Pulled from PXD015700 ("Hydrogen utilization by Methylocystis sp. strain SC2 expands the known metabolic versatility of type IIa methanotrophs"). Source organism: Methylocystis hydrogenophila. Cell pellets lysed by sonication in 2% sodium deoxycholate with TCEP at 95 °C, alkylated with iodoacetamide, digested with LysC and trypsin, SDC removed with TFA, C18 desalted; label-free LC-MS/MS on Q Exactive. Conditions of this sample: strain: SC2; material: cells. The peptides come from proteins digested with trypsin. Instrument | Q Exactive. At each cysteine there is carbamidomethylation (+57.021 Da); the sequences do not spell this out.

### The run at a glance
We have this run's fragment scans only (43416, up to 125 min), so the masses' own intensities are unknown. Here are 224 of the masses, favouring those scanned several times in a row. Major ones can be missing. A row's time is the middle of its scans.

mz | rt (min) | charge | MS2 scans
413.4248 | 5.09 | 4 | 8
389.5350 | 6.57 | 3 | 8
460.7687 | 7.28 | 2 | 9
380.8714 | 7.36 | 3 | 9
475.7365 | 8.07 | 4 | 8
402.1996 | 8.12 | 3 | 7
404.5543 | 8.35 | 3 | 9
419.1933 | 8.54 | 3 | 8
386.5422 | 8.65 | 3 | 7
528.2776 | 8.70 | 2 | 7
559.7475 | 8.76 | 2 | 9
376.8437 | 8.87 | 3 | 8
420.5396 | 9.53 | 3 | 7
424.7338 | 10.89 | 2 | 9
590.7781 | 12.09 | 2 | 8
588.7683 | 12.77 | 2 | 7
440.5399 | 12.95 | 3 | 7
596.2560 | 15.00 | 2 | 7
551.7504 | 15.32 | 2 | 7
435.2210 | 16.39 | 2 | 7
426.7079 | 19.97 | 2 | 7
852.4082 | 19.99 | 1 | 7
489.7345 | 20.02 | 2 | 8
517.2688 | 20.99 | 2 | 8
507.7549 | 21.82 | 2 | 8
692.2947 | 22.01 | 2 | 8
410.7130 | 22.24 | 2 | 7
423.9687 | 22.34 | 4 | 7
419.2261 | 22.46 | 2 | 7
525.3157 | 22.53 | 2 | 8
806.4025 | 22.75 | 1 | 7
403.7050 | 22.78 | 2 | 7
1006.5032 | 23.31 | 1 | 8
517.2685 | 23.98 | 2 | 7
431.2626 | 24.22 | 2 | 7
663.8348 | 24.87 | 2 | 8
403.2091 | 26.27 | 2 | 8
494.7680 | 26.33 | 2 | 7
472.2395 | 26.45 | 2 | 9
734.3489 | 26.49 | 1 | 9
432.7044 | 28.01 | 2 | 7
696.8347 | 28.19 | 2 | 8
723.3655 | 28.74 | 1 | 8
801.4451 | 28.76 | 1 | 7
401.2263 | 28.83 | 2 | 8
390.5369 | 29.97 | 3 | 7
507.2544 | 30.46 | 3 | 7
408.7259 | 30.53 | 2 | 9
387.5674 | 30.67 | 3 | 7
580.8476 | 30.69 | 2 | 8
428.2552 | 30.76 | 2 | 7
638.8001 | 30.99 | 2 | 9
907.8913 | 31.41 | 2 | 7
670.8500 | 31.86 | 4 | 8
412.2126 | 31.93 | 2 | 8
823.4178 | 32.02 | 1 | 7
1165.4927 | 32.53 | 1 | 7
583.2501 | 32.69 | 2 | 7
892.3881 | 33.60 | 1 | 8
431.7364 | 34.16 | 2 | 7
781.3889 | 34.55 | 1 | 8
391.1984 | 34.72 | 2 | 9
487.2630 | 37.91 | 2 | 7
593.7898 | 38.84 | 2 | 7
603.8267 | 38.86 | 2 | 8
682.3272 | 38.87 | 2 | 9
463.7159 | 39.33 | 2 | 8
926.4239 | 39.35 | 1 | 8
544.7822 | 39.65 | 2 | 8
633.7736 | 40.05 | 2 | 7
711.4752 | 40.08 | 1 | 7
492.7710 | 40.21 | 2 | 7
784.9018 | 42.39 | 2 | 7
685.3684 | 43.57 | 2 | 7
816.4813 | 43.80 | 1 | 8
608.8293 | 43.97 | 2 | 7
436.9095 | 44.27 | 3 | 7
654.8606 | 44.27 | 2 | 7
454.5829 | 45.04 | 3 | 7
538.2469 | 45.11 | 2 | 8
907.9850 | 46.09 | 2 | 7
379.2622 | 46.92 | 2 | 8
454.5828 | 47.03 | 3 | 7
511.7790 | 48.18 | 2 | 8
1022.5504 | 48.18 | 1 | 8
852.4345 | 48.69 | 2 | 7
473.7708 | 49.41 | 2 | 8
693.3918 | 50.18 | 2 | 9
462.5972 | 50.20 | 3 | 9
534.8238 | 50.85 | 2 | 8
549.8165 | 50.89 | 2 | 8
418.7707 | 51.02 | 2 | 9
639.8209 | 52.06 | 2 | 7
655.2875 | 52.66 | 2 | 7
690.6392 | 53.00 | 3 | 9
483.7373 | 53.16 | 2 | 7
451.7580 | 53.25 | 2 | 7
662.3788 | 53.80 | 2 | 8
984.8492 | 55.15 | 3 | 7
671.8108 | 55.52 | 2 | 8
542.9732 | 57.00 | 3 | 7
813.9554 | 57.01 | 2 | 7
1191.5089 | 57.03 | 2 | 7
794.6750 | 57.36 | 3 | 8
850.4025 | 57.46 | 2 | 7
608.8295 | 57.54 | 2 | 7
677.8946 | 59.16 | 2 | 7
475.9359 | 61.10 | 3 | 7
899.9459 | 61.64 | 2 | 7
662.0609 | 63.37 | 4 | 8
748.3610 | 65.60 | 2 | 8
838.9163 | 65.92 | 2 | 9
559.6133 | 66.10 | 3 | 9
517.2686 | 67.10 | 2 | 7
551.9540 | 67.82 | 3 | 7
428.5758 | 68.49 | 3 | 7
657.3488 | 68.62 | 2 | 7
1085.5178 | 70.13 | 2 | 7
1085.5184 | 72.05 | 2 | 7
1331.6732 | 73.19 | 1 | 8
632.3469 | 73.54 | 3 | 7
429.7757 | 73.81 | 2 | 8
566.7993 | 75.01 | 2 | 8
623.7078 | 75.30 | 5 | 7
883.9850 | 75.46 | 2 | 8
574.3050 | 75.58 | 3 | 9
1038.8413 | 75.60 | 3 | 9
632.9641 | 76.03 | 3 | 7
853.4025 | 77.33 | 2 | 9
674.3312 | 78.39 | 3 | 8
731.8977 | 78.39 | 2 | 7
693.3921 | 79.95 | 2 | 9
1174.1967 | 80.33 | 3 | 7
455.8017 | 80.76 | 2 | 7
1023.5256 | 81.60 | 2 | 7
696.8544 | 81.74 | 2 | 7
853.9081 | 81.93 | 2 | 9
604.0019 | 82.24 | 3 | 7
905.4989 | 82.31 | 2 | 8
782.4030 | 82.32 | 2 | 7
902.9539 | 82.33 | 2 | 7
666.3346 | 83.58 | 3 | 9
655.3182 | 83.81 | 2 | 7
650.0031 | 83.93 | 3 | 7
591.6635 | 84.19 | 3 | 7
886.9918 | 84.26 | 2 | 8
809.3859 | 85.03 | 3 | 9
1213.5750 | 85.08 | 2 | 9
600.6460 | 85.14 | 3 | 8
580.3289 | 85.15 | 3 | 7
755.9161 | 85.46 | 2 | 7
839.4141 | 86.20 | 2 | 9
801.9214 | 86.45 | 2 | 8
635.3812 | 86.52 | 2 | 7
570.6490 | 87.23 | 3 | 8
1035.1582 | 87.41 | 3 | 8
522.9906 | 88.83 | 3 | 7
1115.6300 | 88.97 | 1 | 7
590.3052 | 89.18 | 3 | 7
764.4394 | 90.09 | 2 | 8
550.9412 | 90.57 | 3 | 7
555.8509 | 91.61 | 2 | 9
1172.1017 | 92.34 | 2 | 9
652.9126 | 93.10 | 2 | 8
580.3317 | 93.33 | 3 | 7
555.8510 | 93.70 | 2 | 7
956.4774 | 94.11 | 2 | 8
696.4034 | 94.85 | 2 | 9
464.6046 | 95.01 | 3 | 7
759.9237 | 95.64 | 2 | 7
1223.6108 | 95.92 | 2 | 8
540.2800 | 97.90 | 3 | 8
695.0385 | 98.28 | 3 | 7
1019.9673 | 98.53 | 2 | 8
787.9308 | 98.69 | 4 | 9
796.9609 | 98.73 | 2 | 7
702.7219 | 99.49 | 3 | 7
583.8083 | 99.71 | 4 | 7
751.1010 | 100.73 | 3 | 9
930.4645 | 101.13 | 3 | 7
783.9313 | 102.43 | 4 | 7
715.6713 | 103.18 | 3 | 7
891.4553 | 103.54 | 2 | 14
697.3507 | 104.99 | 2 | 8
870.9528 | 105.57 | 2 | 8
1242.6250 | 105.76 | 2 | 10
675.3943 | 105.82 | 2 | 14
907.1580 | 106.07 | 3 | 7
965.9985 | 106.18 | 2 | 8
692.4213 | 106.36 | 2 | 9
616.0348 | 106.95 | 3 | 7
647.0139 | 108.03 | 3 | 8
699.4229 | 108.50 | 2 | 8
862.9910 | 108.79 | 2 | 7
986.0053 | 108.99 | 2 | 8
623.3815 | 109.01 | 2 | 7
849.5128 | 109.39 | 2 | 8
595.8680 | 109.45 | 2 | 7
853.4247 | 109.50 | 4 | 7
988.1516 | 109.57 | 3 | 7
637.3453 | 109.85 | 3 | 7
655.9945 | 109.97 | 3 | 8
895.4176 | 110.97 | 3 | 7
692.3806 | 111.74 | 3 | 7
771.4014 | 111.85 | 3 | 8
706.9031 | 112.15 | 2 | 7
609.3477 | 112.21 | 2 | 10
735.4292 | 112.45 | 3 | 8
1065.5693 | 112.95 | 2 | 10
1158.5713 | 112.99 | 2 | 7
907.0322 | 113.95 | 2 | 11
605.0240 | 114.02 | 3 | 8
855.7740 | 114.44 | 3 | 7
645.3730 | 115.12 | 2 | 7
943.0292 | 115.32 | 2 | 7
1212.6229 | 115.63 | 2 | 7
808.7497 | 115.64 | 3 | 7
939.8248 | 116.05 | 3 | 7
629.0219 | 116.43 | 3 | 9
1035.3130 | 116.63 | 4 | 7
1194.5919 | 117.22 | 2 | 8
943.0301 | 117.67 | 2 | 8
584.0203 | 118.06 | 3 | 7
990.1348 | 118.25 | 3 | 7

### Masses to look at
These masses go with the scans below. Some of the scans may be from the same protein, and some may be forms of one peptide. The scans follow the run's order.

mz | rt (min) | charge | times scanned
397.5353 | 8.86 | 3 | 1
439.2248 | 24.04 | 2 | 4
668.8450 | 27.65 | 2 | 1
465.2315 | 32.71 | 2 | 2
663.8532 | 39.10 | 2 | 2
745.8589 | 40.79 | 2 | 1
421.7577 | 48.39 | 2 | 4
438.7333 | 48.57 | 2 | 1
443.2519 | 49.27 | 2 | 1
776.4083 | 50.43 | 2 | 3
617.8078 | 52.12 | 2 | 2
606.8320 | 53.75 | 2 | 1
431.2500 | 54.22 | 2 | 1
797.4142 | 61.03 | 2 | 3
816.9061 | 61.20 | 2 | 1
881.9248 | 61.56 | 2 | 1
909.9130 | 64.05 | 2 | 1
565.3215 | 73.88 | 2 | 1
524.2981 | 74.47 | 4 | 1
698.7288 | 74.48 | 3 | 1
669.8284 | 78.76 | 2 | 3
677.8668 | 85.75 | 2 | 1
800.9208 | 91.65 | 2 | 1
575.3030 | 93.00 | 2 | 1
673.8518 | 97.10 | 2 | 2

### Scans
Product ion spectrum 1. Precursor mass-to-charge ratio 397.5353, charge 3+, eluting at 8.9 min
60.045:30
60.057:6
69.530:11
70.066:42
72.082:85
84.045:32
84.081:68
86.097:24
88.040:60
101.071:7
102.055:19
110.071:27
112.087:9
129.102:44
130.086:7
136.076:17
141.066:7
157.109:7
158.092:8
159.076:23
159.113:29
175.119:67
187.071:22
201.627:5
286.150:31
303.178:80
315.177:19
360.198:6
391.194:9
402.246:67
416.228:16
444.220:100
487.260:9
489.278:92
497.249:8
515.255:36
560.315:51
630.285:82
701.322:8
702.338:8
Candidate: no peptide assigned
A peptide near this m/z would explain some peaks: RASEADASVQR/3 at m/z 397.20, with y1 175.12, y2 303.18, b3 315.18, y3 402.25, b4 444.22, y4 489.28, b5 515.26, y5 560.32, b6 630.29, b7 701.32

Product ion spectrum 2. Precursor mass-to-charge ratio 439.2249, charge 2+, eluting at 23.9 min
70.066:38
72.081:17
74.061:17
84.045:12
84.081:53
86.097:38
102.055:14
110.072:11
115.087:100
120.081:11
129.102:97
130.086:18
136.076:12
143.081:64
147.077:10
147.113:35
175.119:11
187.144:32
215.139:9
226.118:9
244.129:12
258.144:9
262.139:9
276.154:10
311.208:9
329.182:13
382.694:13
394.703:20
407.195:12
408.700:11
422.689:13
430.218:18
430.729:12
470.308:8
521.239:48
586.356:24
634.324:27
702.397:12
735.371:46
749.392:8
Candidate: AATINMEK
Est. probability: 99%
Source protein: Uncharacterized protein (EHO51_05265, A0A3G8M5N8, Methylocystis rosea)
Interpreted peaks:
* 74.06 = T immonium
* 84.05 = E-H2O immonium
* 84.08 = K-NH3 immonium
* 86.10 = L/I immonium
* 102.06 = E immonium
* 115.09 = a2
* 129.10 = y1-H2O
* 130.09 = y1-NH3
* 143.08 = b2
* 147.11 = y1
* 187.14 = int. TI-CO
* 215.14 = int. TI
* 226.12 = b3-H2O
* 244.13 = b3
* 258.14 = y2-H2O
* 276.15 = y2
* 329.18 = int. TIN
* 394.70 = y7-H2O++
* 407.20 = y3
* 430.22 = p-H2O++
* 521.24 = y4
* 634.32 = y5
* 735.37 = y6

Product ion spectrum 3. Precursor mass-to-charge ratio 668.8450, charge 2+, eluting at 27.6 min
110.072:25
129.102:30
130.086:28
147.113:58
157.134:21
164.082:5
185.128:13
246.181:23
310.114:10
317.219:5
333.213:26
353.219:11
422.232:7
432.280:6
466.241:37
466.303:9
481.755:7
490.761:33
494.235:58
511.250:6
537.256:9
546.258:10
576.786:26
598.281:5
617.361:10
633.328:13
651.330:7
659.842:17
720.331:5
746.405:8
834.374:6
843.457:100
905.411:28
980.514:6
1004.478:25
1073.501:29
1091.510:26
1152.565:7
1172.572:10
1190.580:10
Candidate: none found

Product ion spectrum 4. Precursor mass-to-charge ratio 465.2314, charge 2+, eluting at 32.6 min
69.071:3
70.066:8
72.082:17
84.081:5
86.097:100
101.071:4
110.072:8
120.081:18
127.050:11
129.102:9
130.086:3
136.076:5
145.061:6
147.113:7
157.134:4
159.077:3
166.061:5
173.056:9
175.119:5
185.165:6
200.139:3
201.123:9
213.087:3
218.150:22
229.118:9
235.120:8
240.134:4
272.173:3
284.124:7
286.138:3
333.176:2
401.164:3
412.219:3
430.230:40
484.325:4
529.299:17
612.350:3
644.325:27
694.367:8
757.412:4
Candidate: GDVDVPEAK
Est. probability: 55%
Source protein: a variant or close relative of Uncharacterized protein (EHO51_05265, A0A3G8M5N8, Methylocystis rosea), if the peptide is right
Interpreted peaks:
* 70.07 = P immonium
* 72.08 = V immonium
* 84.08 = K-NH3 immonium
* 129.10 = y1-H2O
* 130.09 = y1-NH3
* 145.06 = a2
* 147.11 = y1
* 173.06 = b2
* 200.14 = y2-H2O
* 201.12 = y2-NH3
* 218.15 = y2
* 757.41 = y7

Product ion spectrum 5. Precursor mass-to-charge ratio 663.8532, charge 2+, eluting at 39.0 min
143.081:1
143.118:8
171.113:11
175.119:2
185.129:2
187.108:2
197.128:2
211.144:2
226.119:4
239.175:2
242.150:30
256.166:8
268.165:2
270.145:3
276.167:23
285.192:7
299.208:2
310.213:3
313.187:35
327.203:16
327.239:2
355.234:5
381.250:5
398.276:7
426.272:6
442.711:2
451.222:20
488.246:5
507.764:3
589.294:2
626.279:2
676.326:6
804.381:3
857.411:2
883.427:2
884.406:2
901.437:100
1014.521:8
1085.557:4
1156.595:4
Candidate: AVAALPQSTPDTR
Est. probability: 99%
Source protein: Uncharacterized protein (EHO51_05265, A0A3G8M5N8, Methylocystis rosea)
Interpreted peaks:
* 143.08 = int. AA
* 143.12 = a2
* 171.11 = b2
* 175.12 = y1
* 185.13 = int. AL
* 211.14 = int. LP
* 226.12 = int. PQ
* 242.15 = b3
* 256.17 = int. AAL
* 276.17 = y2
* 285.19 = a4
* 313.19 = b4
* 355.23 = int. VAAL
* 398.28 = a5
* 426.27 = b5
* 442.71 = y8-NH3++
* 451.22 = y8++
* 488.25 = y4
* 507.76 = y9++
* 589.29 = y5
* 626.28 = int. PQSTPD
* 676.33 = y6
* 804.38 = y7
* 883.43 = y8-H2O
* 884.41 = y8-NH3
* 901.44 = y8
* 1014.52 = y9
* 1085.56 = y10
* 1156.60 = y11

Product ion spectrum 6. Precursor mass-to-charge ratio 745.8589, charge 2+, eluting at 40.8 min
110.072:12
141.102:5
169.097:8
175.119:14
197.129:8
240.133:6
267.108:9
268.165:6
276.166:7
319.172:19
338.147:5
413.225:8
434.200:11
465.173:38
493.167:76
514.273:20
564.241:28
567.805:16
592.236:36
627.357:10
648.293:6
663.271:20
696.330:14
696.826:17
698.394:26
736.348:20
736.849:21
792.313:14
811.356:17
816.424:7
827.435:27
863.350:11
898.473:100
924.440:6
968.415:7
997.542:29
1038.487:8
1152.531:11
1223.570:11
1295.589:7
Candidate: VPAANNIYVDDSGR
Est. probability: 90%
Source protein: Formate--tetrahydrofolate ligase (fhs, A0A3G8M752, Methylocystis rosea)
Interpreted peaks:
* 175.12 = y1
* 197.13 = b2
* 240.13 = int. PAA
* 268.17 = b3
* 319.17 = y3
* 434.20 = y4
* 648.29 = y6
* 696.33 = y13++
* 696.83 = y13++ M+1
* 811.36 = y7
* 924.44 = y8
* 1038.49 = y9
* 1152.53 = y10
* 1223.57 = y11

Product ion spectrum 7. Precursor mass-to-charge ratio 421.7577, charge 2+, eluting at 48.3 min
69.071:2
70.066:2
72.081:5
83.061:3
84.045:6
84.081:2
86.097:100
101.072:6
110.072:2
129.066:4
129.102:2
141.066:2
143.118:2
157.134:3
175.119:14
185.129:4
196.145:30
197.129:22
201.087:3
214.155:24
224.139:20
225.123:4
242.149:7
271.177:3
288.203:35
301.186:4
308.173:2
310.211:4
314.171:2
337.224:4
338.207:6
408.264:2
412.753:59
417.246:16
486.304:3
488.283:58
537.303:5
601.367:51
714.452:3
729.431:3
Candidate: QLIAEIR
Est. probability: 99%
Source protein: Hemerythrin domain-containing protein (F7D13_12025, A0ABX6EJR3, Methylocystis rosea)
Interpreted peaks:
* 84.05 = E-H2O immonium
* 86.10 = L/I immonium
* 101.07 = a1
* 157.13 = int. IA-CO
* 175.12 = y1
* 185.13 = int. IA
* 201.09 = int. AE
* 214.16 = a2
* 224.14 = b2-H2O
* 225.12 = b2-NH3
* 242.15 = b2
* 271.18 = y2-NH3
* 288.20 = y2
* 301.19 = y5++
* 314.17 = int. IAE
* 337.22 = b3-H2O
* 338.21 = b3-NH3
* 408.26 = b4-H2O
* 412.75 = p-H2O++
* 417.25 = y3
* 488.28 = y4
* 537.30 = b5-H2O
* 601.37 = y5
* 714.45 = y6

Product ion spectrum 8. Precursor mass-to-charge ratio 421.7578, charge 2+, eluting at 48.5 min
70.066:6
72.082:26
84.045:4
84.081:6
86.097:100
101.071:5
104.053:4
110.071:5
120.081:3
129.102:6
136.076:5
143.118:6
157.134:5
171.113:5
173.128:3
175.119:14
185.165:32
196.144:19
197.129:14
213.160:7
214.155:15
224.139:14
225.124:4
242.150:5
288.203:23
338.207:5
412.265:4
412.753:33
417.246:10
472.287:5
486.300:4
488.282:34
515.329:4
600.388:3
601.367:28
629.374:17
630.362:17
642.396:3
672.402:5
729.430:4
The same precursor as scan 7 and at about the same time. The peaks in common include that scan's b2, y1, y2, y3, y4 and y5.
Candidate: QLIAEIR
Est. probability: 99%
Source protein: Hemerythrin domain-containing protein (F7D13_12025, A0ABX6EJR3, Methylocystis rosea)
Interpreted peaks:
* 84.05 = E-H2O immonium
* 86.10 = L/I immonium
* 101.07 = a1
* 175.12 = y1
* 214.16 = a2
* 224.14 = b2-H2O
* 225.12 = b2-NH3
* 242.15 = b2
* 288.20 = y2
* 338.21 = b3-NH3
* 412.75 = p-H2O++
* 417.25 = y3
* 488.28 = y4
* 601.37 = y5

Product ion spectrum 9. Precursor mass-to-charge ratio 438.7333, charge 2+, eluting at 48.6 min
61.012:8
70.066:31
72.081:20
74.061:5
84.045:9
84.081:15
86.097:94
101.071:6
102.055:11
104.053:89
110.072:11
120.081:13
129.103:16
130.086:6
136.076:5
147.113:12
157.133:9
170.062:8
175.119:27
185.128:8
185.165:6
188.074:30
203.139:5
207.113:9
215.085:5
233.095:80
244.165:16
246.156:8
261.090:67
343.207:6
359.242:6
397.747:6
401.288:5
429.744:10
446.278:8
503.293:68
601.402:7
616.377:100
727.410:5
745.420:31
Candidate: MELGSLAR
Est. probability: 99%
Source protein: biotin--[biotin carboxyl-carrier protein] ligase (EHO51_00595, A0A3G8M0E6, Methylocystis rosea)
Interpreted peaks:
* 84.05 = E-H2O immonium
* 86.10 = L/I immonium
* 102.06 = E immonium
* 104.05 = M immonium
* 157.13 = int. LA-CO
* 175.12 = y1
* 185.13 = int. LA
* 233.10 = a2
* 246.16 = y2
* 261.09 = b2
* 359.24 = y3
* 503.29 = y5
* 616.38 = y6
* 727.41 = y7-H2O
* 745.42 = y7

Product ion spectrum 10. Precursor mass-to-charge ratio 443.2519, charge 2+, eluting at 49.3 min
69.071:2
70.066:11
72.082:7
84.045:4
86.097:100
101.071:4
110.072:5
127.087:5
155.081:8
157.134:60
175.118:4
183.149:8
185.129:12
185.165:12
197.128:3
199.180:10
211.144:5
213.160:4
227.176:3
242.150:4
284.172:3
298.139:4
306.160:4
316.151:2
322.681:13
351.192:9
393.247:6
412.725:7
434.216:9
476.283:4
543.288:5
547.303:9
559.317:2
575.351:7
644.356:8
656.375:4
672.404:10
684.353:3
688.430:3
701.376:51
Candidate: AIGPIQMR
Est. probability: 99%
Source protein: Uncharacterized protein (EHO51_05265, A0A3G8M5N8, Methylocystis rosea)
Interpreted peaks:
* 70.07 = P immonium
* 84.05 = Q-NH3 immonium
* 86.10 = L/I immonium
* 101.07 = Q immonium
* 127.09 = int. GP-CO
* 155.08 = int. GP
* 157.13 = a2
* 175.12 = y1
* 183.15 = int. PI-CO
* 185.13 = b2
* 211.14 = int. PI
* 242.15 = b3
* 306.16 = y2
* 322.68 = y5++
* 351.19 = y6++
* 434.22 = y3
* 547.30 = y4
* 644.36 = y5
* 684.35 = y6-NH3
* 701.38 = y6

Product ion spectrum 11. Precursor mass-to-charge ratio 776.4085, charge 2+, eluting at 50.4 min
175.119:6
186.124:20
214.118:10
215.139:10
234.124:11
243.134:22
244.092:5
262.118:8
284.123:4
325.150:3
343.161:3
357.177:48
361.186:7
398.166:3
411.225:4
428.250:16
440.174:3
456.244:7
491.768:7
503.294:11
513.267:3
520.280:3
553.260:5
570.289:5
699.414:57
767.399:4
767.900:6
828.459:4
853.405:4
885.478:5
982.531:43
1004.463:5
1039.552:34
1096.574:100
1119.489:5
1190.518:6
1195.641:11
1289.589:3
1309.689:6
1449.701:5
Candidate: LENVGGPGEPVGSAIR
Est. probability: 99%
Source protein: Uncharacterized protein (EHO51_05265, A0A3G8M5N8, Methylocystis rosea)
Interpreted peaks:
* 175.12 = y1
* 186.12 = int. NV-CO
* 214.12 = int. NV
* 215.14 = a2
* 243.13 = b2
* 244.09 = int. EN
* 284.12 = int. PGE
* 325.15 = int. ENV-H2O
* 343.16 = int. ENV
* 357.18 = b3
* 428.25 = a4
* 456.24 = b4
* 491.77 = y10++
* 503.29 = y5
* 513.27 = b5
* 520.28 = y11++
* 553.26 = b6-NH3
* 570.29 = b6
* 699.41 = y7
* 767.40 = p-H2O++
* 767.90 = p-NH3++
* 828.46 = y8
* 853.41 = b9
* 885.48 = y9
* 982.53 = y10
* 1039.55 = y11
* 1096.57 = y12
* 1195.64 = y13
* 1309.69 = y14

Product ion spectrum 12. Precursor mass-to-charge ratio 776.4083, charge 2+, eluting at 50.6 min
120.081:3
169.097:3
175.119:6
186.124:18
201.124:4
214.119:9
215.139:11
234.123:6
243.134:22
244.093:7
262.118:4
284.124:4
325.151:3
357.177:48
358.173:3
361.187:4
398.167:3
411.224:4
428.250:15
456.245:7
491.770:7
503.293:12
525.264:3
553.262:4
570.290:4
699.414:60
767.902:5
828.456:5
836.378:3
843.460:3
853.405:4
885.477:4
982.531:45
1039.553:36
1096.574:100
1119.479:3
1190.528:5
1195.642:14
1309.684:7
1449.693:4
Same precursor as scan 11 and at about the same time. Shared peaks include scan 11's y8, y9, y10, y10++, y11, y12, y13 and y14.
Candidate: LENVGGPGEPVGSAIR
Est. probability: 99%
Source protein: Uncharacterized protein (EHO51_05265, A0A3G8M5N8, Methylocystis rosea)
Interpreted peaks:
* 175.12 = y1
* 186.12 = int. NV-CO
* 214.12 = int. NV
* 215.14 = a2
* 243.13 = b2
* 244.09 = int. EN
* 284.12 = int. PGE
* 357.18 = b3
* 428.25 = a4
* 456.25 = b4
* 491.77 = y10++
* 503.29 = y5
* 553.26 = b6-NH3
* 570.29 = b6
* 699.41 = y7
* 767.90 = p-NH3++
* 828.46 = y8
* 836.38 = b9-NH3
* 853.41 = b9
* 885.48 = y9
* 982.53 = y10
* 1039.55 = y11
* 1096.57 = y12
* 1195.64 = y13
* 1309.68 = y14

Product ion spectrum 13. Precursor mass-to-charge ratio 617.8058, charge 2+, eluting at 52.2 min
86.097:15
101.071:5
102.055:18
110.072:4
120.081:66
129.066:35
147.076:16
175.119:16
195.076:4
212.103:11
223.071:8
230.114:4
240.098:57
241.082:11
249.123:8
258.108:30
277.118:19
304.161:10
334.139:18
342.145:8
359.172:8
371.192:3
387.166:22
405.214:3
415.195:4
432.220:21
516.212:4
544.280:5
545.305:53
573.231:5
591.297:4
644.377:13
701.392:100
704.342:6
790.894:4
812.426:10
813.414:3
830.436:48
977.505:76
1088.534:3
Candidate: EQFEGVLQER
Est. probability: 99%
Source protein: CsbD family protein (F7D13_05495, A0ABX6EGI7, Methylocystis rosea)
Interpreted peaks:
* 86.10 = L/I immonium
* 101.07 = Q immonium
* 102.06 = a1
* 120.08 = F immonium
* 175.12 = y1
* 230.11 = a2
* 240.10 = b2-H2O
* 241.08 = b2-NH3
* 249.12 = int. FE-CO
* 258.11 = b2
* 277.12 = int. FE
* 304.16 = y2
* 334.14 = int. FEG
* 371.19 = int. LQE
* 387.17 = b3-H2O
* 415.20 = y3-NH3
* 432.22 = y3
* 516.21 = b4-H2O
* 544.28 = y9-H2O++
* 545.31 = y4
* 573.23 = b5-H2O
* 644.38 = y5
* 701.39 = y6
* 812.43 = y7-H2O
* 813.41 = y7-NH3
* 830.44 = y7
* 977.51 = y8
* 1088.53 = y9-NH3

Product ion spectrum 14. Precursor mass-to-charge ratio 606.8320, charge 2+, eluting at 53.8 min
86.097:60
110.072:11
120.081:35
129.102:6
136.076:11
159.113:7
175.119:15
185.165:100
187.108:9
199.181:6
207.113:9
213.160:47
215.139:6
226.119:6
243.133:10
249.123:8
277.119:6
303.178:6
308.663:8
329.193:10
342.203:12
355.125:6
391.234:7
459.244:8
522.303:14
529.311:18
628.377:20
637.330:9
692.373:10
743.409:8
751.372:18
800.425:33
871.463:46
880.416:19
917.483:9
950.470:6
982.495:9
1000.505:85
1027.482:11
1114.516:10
Candidate: VIEAGDVSLGPR
Est. probability: 99%
Source protein: a variant or close relative of biotin--[biotin carboxyl-carrier protein] ligase (EHO51_00595, A0A3G8M0E6, Methylocystis rosea)
Interpreted peaks:
* 86.10 = L/I immonium
* 159.11 = int. VS-CO
* 175.12 = y1
* 185.17 = a2
* 187.11 = int. VS
* 213.16 = b2
* 215.14 = int. IE-CO
* 243.13 = int. IE
* 329.19 = y3
* 342.20 = b3
* 529.31 = y5
* 628.38 = y6
* 743.41 = y7
* 800.43 = y8
* 871.46 = y9
* 982.50 = y10-H2O
* 1000.51 = y10

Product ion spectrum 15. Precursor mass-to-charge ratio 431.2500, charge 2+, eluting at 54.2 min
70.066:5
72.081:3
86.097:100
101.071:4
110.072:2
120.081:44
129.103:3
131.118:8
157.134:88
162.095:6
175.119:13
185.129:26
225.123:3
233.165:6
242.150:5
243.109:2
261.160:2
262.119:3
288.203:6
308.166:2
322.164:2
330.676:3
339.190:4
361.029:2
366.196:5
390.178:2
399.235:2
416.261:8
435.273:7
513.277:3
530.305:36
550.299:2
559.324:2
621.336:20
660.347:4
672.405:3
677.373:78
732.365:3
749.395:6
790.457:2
Candidate: ALFNQLR
Est. probability: 99%
Source protein: Uncharacterized protein (EHO51_05265, A0A3G8M5N8, Methylocystis rosea)
Interpreted peaks:
* 86.10 = L/I immonium
* 101.07 = Q immonium
* 120.08 = F immonium
* 157.13 = a2
* 175.12 = y1
* 185.13 = b2
* 233.17 = int. LF-CO
* 242.15 = int. QL
* 243.11 = int. NQ
* 261.16 = int. LF
* 262.12 = int. FN
* 288.20 = y2
* 330.68 = y5-NH3++
* 339.19 = y5++
* 390.18 = int. FNQ
* 399.24 = y3-NH3
* 416.26 = y3
* 513.28 = y4-NH3
* 530.31 = y4
* 660.35 = y5-NH3
* 677.37 = y5
* 790.46 = y6

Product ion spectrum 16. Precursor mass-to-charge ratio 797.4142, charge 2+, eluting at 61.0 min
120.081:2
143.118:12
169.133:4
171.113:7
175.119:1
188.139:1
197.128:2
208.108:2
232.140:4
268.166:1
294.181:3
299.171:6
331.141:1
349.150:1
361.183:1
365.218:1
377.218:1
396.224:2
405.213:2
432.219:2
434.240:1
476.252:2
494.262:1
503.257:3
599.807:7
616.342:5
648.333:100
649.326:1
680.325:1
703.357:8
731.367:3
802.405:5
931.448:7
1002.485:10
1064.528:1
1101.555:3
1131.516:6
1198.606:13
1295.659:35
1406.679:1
Candidate: GIQPPVAEADIAAEGR
Est. probability: 99%
Source protein: Uncharacterized protein (EHO51_05265, A0A3G8M5N8, Methylocystis rosea)
Interpreted peaks:
* 143.12 = a2
* 169.13 = int. PV-CO
* 171.11 = b2
* 175.12 = y1
* 197.13 = int. PV
* 232.14 = y2
* 268.17 = int. PVA
* 294.18 = int. PPV
* 299.17 = b3
* 361.18 = y3
* 365.22 = int. PPVA
* 396.22 = b4
* 432.22 = y4
* 476.25 = b5-NH3
* 494.26 = int. PPVAE
* 503.26 = y5
* 599.81 = y12++
* 616.34 = y6
* 648.33 = y13++
* 703.36 = y14-H2O++
* 731.37 = y7
* 802.41 = y8
* 931.45 = y9
* 1002.49 = y10
* 1101.56 = y11
* 1198.61 = y12
* 1295.66 = y13
* 1406.68 = y14-NH3

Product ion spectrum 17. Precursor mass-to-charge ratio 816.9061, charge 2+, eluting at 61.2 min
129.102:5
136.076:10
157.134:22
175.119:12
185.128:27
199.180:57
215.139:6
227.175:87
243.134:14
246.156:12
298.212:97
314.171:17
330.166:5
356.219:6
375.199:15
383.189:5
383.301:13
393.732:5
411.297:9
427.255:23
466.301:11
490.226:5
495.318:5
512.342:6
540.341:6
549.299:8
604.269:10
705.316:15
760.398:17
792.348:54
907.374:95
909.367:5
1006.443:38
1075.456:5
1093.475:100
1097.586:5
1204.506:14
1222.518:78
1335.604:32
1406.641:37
Candidate: LLALESVDSTNDEAR
Est. probability: 99%
Source protein: biotin--[biotin carboxyl-carrier protein] ligase (EHO51_00595, A0A3G8M0E6, Methylocystis rosea)
Interpreted peaks:
* 157.13 = int. LA-CO
* 175.12 = y1
* 185.13 = int. LA
* 199.18 = a2
* 215.14 = int. LE-CO
* 227.18 = b2
* 243.13 = int. LE
* 246.16 = y2
* 298.21 = b3
* 314.17 = int. ALE
* 330.17 = int. LES
* 375.20 = y3
* 383.30 = a4
* 411.30 = b4
* 427.26 = int. LALE
* 490.23 = y4
* 512.34 = a5
* 540.34 = b5
* 604.27 = y5
* 705.32 = y6
* 792.35 = y7
* 907.37 = y8
* 1006.44 = y9
* 1075.46 = y10-H2O
* 1093.48 = y10
* 1204.51 = y11-H2O
* 1222.52 = y11
* 1335.60 = y12
* 1406.64 = y13

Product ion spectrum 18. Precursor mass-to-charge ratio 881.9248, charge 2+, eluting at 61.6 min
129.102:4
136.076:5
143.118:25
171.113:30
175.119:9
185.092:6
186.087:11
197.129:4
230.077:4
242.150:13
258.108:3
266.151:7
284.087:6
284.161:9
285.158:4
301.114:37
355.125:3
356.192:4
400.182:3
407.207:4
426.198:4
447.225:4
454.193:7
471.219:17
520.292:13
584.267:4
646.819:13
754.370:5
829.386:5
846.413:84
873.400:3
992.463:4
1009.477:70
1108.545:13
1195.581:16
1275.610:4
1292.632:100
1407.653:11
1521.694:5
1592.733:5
Candidate: AVANDPSVYPNDLTMR
Est. probability: 99%
Source protein: Putrescine-binding periplasmic protein (EHO51_05695, A0A3G8M548, Methylocystis rosea)
Interpreted peaks:
* 136.08 = Y immonium
* 143.12 = a2
* 171.11 = b2
* 175.12 = y1
* 185.09 = int. PS
* 186.09 = int. AN
* 230.08 = int. ND
* 242.15 = b3
* 266.15 = int. PSV-H2O
* 284.16 = int. PSV
* 285.16 = int. VAN
* 301.11 = int. AND
* 356.19 = b4
* 400.18 = int. VAND
* 407.21 = y3
* 447.23 = int. PSVY
* 454.19 = b5-NH3
* 471.22 = b5
* 520.29 = y4
* 646.82 = y11++
* 754.37 = b8
* 829.39 = y7-NH3
* 846.41 = y7
* 1009.48 = y8
* 1108.55 = y9
* 1195.58 = y10
* 1275.61 = y11-NH3
* 1292.63 = y11
* 1407.65 = y12
* 1521.69 = y13
* 1592.73 = y14

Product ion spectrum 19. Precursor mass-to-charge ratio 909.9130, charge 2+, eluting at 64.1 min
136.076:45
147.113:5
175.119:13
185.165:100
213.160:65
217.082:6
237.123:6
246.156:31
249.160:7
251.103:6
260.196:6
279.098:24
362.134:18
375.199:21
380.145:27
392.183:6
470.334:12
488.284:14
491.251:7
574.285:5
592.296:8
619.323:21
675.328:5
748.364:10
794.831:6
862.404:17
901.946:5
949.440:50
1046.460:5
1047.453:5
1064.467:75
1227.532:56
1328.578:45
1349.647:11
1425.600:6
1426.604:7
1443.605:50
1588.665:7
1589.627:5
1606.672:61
Candidate: VIYDTYDSNEMLEAR
Est. probability: 99%
Source protein: Putrescine-binding periplasmic protein (EHO51_05695, A0A3G8M548, Methylocystis rosea)
Interpreted peaks:
* 136.08 = Y immonium
* 175.12 = y1
* 185.17 = a2
* 213.16 = b2
* 217.08 = int. DT
* 246.16 = y2
* 251.10 = int. YD-CO
* 279.10 = int. YD
* 362.13 = int. YDT-H2O
* 375.20 = y3
* 380.15 = int. YDT
* 392.18 = int. IYD
* 488.28 = y4
* 491.25 = b4
* 574.29 = b5-H2O
* 592.30 = b5
* 619.32 = y5
* 748.36 = y6
* 794.83 = y13-H2O++
* 862.40 = y7
* 949.44 = y8
* 1046.46 = y9-H2O
* 1064.47 = y9
* 1227.53 = y10
* 1328.58 = y11
* 1425.60 = y12-H2O
* 1426.60 = y12-H2O M+1
* 1443.61 = y12
* 1588.67 = y13-H2O
* 1606.67 = y13

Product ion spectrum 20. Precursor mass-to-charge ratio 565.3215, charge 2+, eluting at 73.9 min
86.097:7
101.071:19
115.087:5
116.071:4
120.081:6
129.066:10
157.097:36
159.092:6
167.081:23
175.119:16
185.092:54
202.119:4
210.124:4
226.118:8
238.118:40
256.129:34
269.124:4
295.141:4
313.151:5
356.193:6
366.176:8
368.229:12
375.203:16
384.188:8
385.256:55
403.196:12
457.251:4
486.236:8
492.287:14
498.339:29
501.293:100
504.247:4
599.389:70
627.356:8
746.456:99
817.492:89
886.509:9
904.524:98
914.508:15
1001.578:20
Candidate: GAPSAFTIPIR
Est. probability: 99%
Source protein: Formate--tetrahydrofolate ligase (fhs, A0A3G8M752, Methylocystis rosea)
Interpreted peaks:
* 86.10 = L/I immonium
* 101.07 = a2
* 120.08 = F immonium
* 129.07 = b2
* 157.10 = int. PS-CO
* 167.08 = int. PS-H2O
* 175.12 = y1
* 185.09 = int. PS
* 226.12 = b3
* 238.12 = int. APS-H2O
* 256.13 = int. APS
* 295.14 = b4-H2O
* 313.15 = b4
* 356.19 = a5
* 366.18 = b5-H2O
* 368.23 = y3-NH3
* 384.19 = b5
* 385.26 = y3
* 403.20 = int. PSAF
* 492.29 = y9-H2O++
* 498.34 = y4
* 501.29 = y9++
* 504.25 = int. PSAFT
* 599.39 = y5
* 746.46 = y6
* 817.49 = y7
* 886.51 = y8-H2O
* 904.52 = y8
* 1001.58 = y9

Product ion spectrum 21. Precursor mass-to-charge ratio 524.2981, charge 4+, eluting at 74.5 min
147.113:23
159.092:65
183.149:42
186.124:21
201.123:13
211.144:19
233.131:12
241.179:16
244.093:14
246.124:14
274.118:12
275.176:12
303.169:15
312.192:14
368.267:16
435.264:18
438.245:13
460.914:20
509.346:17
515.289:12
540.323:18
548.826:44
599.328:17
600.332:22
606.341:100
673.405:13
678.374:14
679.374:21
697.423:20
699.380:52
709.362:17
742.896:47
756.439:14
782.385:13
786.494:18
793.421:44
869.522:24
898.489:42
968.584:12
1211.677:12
Candidate: LGKPITSWDQVLRPENLK
Est. probability: 99%
Source protein: Putrescine-binding periplasmic protein (EHO51_05695, A0A3G8M548, Methylocystis rosea)
Interpreted peaks:
* 147.11 = y1
* 159.09 = W immonium
* 183.15 = int. PI-CO
* 186.12 = int. GK
* 211.14 = int. PI
* 244.09 = int. DQ
* 246.12 = int. SW-CO
* 274.12 = int. SW
* 312.19 = int. PIT
* 435.26 = y7++
* 509.35 = b5
* 548.83 = y9++
* 599.33 = y15+++
* 600.33 = y5
* 606.34 = y10++
* 697.42 = b7
* 699.38 = y11++
* 742.90 = y12++
* 756.44 = y6
* 793.42 = y13++
* 869.52 = y7
* 898.49 = y15++
* 968.58 = y8
* 1211.68 = y10

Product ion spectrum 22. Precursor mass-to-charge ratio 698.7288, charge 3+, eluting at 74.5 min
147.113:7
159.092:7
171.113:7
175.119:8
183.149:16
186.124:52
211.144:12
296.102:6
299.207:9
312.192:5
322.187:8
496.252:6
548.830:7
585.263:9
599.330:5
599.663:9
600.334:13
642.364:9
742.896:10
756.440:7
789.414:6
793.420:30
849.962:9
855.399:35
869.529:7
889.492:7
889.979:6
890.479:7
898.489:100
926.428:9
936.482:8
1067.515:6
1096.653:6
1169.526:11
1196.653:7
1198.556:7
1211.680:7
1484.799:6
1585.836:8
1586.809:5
The same neutral mass as scan 21, in a different charge state and at about the same time. The peaks in common include that scan's y6, y7, y9++, y10, y12++, y13++, y15++ and y15+++.
Candidate: LGKPITSWDQVLRPENLK
Est. probability: 99%
Source protein: Putrescine-binding periplasmic protein (EHO51_05695, A0A3G8M548, Methylocystis rosea)
Interpreted peaks:
* 147.11 = y1
* 159.09 = W immonium
* 171.11 = b2
* 183.15 = int. PI-CO
* 186.12 = int. GK
* 211.14 = int. PI
* 299.21 = b3
* 312.19 = int. PIT
* 548.83 = y9++
* 599.33 = y15+++
* 599.66 = y15+++ M+1
* 600.33 = y5
* 742.90 = y12++
* 756.44 = y6
* 793.42 = y13++
* 849.96 = y14++
* 869.53 = y7
* 889.49 = y15-H2O++
* 889.98 = y15-NH3++
* 890.48 = y15-NH3++ M+1
* 898.49 = y15++
* 1096.65 = y9
* 1211.68 = y10
* 1484.80 = y12
* 1585.84 = y13

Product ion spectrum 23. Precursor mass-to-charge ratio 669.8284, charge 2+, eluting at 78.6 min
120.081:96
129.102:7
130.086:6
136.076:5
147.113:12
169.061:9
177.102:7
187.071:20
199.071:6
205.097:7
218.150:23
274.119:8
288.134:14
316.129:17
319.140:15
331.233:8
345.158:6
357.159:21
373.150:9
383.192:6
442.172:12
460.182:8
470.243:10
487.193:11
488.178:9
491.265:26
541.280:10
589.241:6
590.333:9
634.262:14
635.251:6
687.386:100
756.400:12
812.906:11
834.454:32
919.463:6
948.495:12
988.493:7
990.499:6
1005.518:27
Candidate: EGFGNFPVCIAK
Est. probability: 99%
Source protein: Formate--tetrahydrofolate ligase (fhs, A0A3G8M752, Methylocystis rosea)
Interpreted peaks:
* 120.08 = F immonium
* 129.10 = y1-H2O
* 130.09 = y1-NH3
* 147.11 = y1
* 169.06 = b2-H2O
* 177.10 = int. GF-CO
* 187.07 = b2
* 205.10 = int. GF
* 218.15 = y2
* 274.12 = int. CI
* 316.13 = b3-H2O
* 319.14 = int. FGN
* 331.23 = y3
* 345.16 = int. CIA
* 357.16 = int. PVC
* 373.15 = b4-H2O
* 470.24 = int. PVCI
* 487.19 = b5-H2O
* 488.18 = b5-NH3
* 491.27 = y4
* 541.28 = int. PVCIA
* 590.33 = y5
* 634.26 = b6-H2O
* 635.25 = b6-NH3
* 687.39 = y6
* 834.45 = y7
* 948.50 = y8
* 988.49 = y9-NH3
* 1005.52 = y9

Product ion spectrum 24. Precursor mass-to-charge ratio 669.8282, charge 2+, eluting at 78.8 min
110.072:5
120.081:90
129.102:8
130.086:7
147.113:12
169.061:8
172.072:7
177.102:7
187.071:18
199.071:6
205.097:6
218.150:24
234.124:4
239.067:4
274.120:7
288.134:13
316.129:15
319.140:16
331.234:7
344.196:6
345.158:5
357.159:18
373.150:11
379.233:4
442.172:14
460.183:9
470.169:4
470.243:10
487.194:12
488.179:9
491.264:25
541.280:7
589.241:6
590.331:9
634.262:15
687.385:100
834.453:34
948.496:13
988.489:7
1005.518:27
Same precursor as scan 23 and at about the same time. Shared peaks include that scan's y2, y3, y4, y5, y6, y7, y8 and y9.
Candidate: EGFGNFPVCIAK
Est. probability: 99%
Source protein: Formate--tetrahydrofolate ligase (fhs, A0A3G8M752, Methylocystis rosea)
Interpreted peaks:
* 120.08 = F immonium
* 129.10 = y1-H2O
* 130.09 = y1-NH3
* 147.11 = y1
* 169.06 = b2-H2O
* 172.07 = int. GN
* 177.10 = int. GF-CO
* 187.07 = b2
* 205.10 = int. GF
* 218.15 = y2
* 274.12 = int. CI
* 316.13 = b3-H2O
* 319.14 = int. FGN
* 331.23 = y3
* 344.20 = y6++
* 345.16 = int. CIA
* 357.16 = int. PVC
* 373.15 = b4-H2O
* 470.24 = int. PVCI
* 487.19 = b5-H2O
* 488.18 = b5-NH3
* 491.26 = y4
* 541.28 = int. PVCIA
* 590.33 = y5
* 634.26 = b6-H2O
* 687.39 = y6
* 834.45 = y7
* 948.50 = y8
* 988.49 = y9-NH3
* 1005.52 = y9

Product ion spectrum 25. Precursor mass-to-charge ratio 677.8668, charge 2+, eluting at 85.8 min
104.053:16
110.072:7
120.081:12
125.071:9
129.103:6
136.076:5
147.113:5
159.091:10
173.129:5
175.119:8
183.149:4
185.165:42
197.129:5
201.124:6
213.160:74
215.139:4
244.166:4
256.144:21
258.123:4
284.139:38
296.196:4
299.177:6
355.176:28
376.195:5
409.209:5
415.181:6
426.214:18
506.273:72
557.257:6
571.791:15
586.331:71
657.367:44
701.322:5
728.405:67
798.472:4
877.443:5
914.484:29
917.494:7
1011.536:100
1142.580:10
Candidate: VLMPWAAPIGSGR
Est. probability: 99%
Source protein: Thiazole synthase (thiG, A0A3G8MBW6, Methylocystis rosea)
Interpreted peaks:
* 104.05 = M immonium
* 159.09 = W immonium
* 175.12 = y1
* 185.17 = a2
* 213.16 = b2
* 256.14 = int. PW-CO
* 258.12 = int. WA
* 284.14 = int. PW
* 355.18 = int. PWA
* 376.20 = y4
* 415.18 = int. MPW
* 426.21 = int. PWAA
* 506.27 = y10++
* 571.79 = y11++
* 586.33 = y6
* 657.37 = y7
* 728.41 = y8
* 914.48 = y9
* 1011.54 = y10
* 1142.58 = y11

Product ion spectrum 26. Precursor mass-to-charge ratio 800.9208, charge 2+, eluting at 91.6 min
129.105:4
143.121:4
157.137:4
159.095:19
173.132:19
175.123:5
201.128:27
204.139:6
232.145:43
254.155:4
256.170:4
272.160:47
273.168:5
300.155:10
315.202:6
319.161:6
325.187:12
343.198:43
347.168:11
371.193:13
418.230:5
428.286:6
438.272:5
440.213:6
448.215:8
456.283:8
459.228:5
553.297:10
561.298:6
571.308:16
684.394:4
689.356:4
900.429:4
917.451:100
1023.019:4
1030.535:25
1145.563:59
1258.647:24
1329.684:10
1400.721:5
Candidate: not identified

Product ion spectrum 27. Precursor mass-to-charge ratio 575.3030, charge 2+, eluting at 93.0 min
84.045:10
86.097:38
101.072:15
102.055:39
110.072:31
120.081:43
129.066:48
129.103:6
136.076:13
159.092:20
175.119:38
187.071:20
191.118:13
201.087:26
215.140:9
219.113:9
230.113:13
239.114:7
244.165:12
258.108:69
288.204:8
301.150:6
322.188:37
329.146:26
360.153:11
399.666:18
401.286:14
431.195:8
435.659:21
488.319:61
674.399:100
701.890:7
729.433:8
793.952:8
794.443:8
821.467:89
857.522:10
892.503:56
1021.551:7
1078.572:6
Candidate: AGEAFWSLIR
Est. probability: 99%
Source protein: Thiazole synthase (thiG, A0A3G8MBW6, Methylocystis rosea)
Interpreted peaks:
* 84.05 = E-H2O immonium
* 86.10 = L/I immonium
* 101.07 = a2
* 102.06 = E immonium
* 120.08 = F immonium
* 129.07 = b2
* 159.09 = W immonium
* 175.12 = y1
* 187.07 = int. GE
* 191.12 = int. AF-CO
* 201.09 = int. EA
* 219.11 = int. AF
* 230.11 = a3
* 258.11 = b3
* 288.20 = y2
* 301.15 = a4
* 329.15 = b4
* 401.29 = y3
* 488.32 = y4
* 674.40 = y5
* 821.47 = y6
* 892.50 = y7
* 1021.55 = y8
* 1078.57 = y9

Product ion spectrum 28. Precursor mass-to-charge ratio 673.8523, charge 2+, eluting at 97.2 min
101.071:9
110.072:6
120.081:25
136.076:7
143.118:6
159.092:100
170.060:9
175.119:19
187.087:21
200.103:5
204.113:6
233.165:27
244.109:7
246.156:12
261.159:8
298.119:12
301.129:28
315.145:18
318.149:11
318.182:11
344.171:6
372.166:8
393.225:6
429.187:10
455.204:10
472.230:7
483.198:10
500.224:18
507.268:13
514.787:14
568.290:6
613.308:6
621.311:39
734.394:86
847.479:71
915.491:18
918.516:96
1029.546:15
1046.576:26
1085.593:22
Candidate: GGWQAILNNFAR
Est. probability: 99%
Source protein: Activator of Hsp90 ATPase homologue 1/2-like C-terminal domain-containing protein (LMG27198_39640, A0A9W6LTY4, Methylocystis echinoides)
Interpreted peaks:
* 101.07 = Q immonium
* 120.08 = F immonium
* 159.09 = W immonium
* 175.12 = y1
* 200.10 = int. QA
* 244.11 = int. GW
* 246.16 = y2
* 301.13 = b3
* 315.15 = int. WQ
* 372.17 = int. GWQ
* 393.23 = y3
* 429.19 = b4
* 472.23 = a5
* 483.20 = b5-NH3
* 500.22 = b5
* 507.27 = y4
* 613.31 = b6
* 621.31 = y5
* 734.39 = y6
* 847.48 = y7
* 918.52 = y8
* 1029.55 = y9-NH3
* 1046.58 = y9

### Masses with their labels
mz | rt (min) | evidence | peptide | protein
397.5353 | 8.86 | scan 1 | not assigned | -
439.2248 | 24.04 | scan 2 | AATINMEK | Uncharacterized protein (A0A3G8M5N8)
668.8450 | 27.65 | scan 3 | not assigned | -
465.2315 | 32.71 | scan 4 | GDVDVPEAK (uncertain) | a variant or close relative of Uncharacterized protein (A0A3G8M5N8), if the peptide is right
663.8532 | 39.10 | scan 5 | AVAALPQSTPDTR | Uncharacterized protein (A0A3G8M5N8)
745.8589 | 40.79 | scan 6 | VPAANNIYVDDSGR | fhs
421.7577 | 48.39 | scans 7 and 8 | QLIAEIR | Hemerythrin domain-containing protein (A0ABX6EJR3)
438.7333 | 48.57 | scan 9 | MELGSLAR | biotin--[biotin carboxyl-carrier protein] ligase (A0A3G8M0E6)
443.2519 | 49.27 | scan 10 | AIGPIQMR | Uncharacterized protein (A0A3G8M5N8)
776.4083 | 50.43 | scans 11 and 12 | LENVGGPGEPVGSAIR | Uncharacterized protein (A0A3G8M5N8)
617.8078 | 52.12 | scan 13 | EQFEGVLQER | CsbD family protein (A0ABX6EGI7)
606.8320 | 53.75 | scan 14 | VIEAGDVSLGPR | a variant or close relative of biotin--[biotin carboxyl-carrier protein] ligase (A0A3G8M0E6)
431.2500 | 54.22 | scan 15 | ALFNQLR | Uncharacterized protein (A0A3G8M5N8)
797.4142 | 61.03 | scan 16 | GIQPPVAEADIAAEGR | Uncharacterized protein (A0A3G8M5N8)
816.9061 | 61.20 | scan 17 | LLALESVDSTNDEAR | biotin--[biotin carboxyl-carrier protein] ligase (A0A3G8M0E6)
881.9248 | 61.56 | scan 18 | AVANDPSVYPNDLTMR | Putrescine-binding periplasmic protein (A0A3G8M548)
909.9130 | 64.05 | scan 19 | VIYDTYDSNEMLEAR | Putrescine-binding periplasmic protein (A0A3G8M548)
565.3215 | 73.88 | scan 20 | GAPSAFTIPIR | fhs
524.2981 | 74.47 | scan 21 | LGKPITSWDQVLRPENLK | Putrescine-binding periplasmic protein (A0A3G8M548)
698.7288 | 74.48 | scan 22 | LGKPITSWDQVLRPENLK | Putrescine-binding periplasmic protein (A0A3G8M548)
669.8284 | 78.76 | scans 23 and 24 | EGFGNFPVCIAK | fhs
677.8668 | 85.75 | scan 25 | VLMPWAAPIGSGR | thiG
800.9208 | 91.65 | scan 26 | not assigned | -
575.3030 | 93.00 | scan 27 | AGEAFWSLIR | thiG
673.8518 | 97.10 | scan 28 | GGWQAILNNFAR | Activator of Hsp90 ATPase homologue 1/2-like C-terminal domain-containing protein (A0A9W6LTY4)

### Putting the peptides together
- Scans 2, 5, 10, 11, 12, 15 and 16: 6 peptides of Uncharacterized protein (EHO51_05265, A0A3G8M5N8, Methylocystis rosea). These scans cover residues 11-23, 33-55, 244-259, 306-313 and 369-376 of its 393 residues. Scan 4 may belong here too.
- Scans 6, 20, 23 and 24: 3 peptides of Formate--tetrahydrofolate ligase (fhs, A0A3G8M752, Methylocystis rosea). These scans cover residues 498-509, 522-532 and 559-572 of its 577 residues.
- Scans 9, 14 and 17: 3 peptides of biotin--[biotin carboxyl-carrier protein] ligase (EHO51_00595, A0A3G8M0E6, Methylocystis rosea) or of its close relatives.
- Scans 18, 19, 21 and 22: 3 peptides of Putrescine-binding periplasmic protein (EHO51_05695, A0A3G8M548, Methylocystis rosea). These scans cover residues 51-65, 145-162 and 319-334 of its 361 residues.
- Scans 25 and 27: 2 peptides of Thiazole synthase (thiG, A0A3G8MBW6, Methylocystis rosea). These scans cover residues 55-64 and 152-164 of its 263 residues.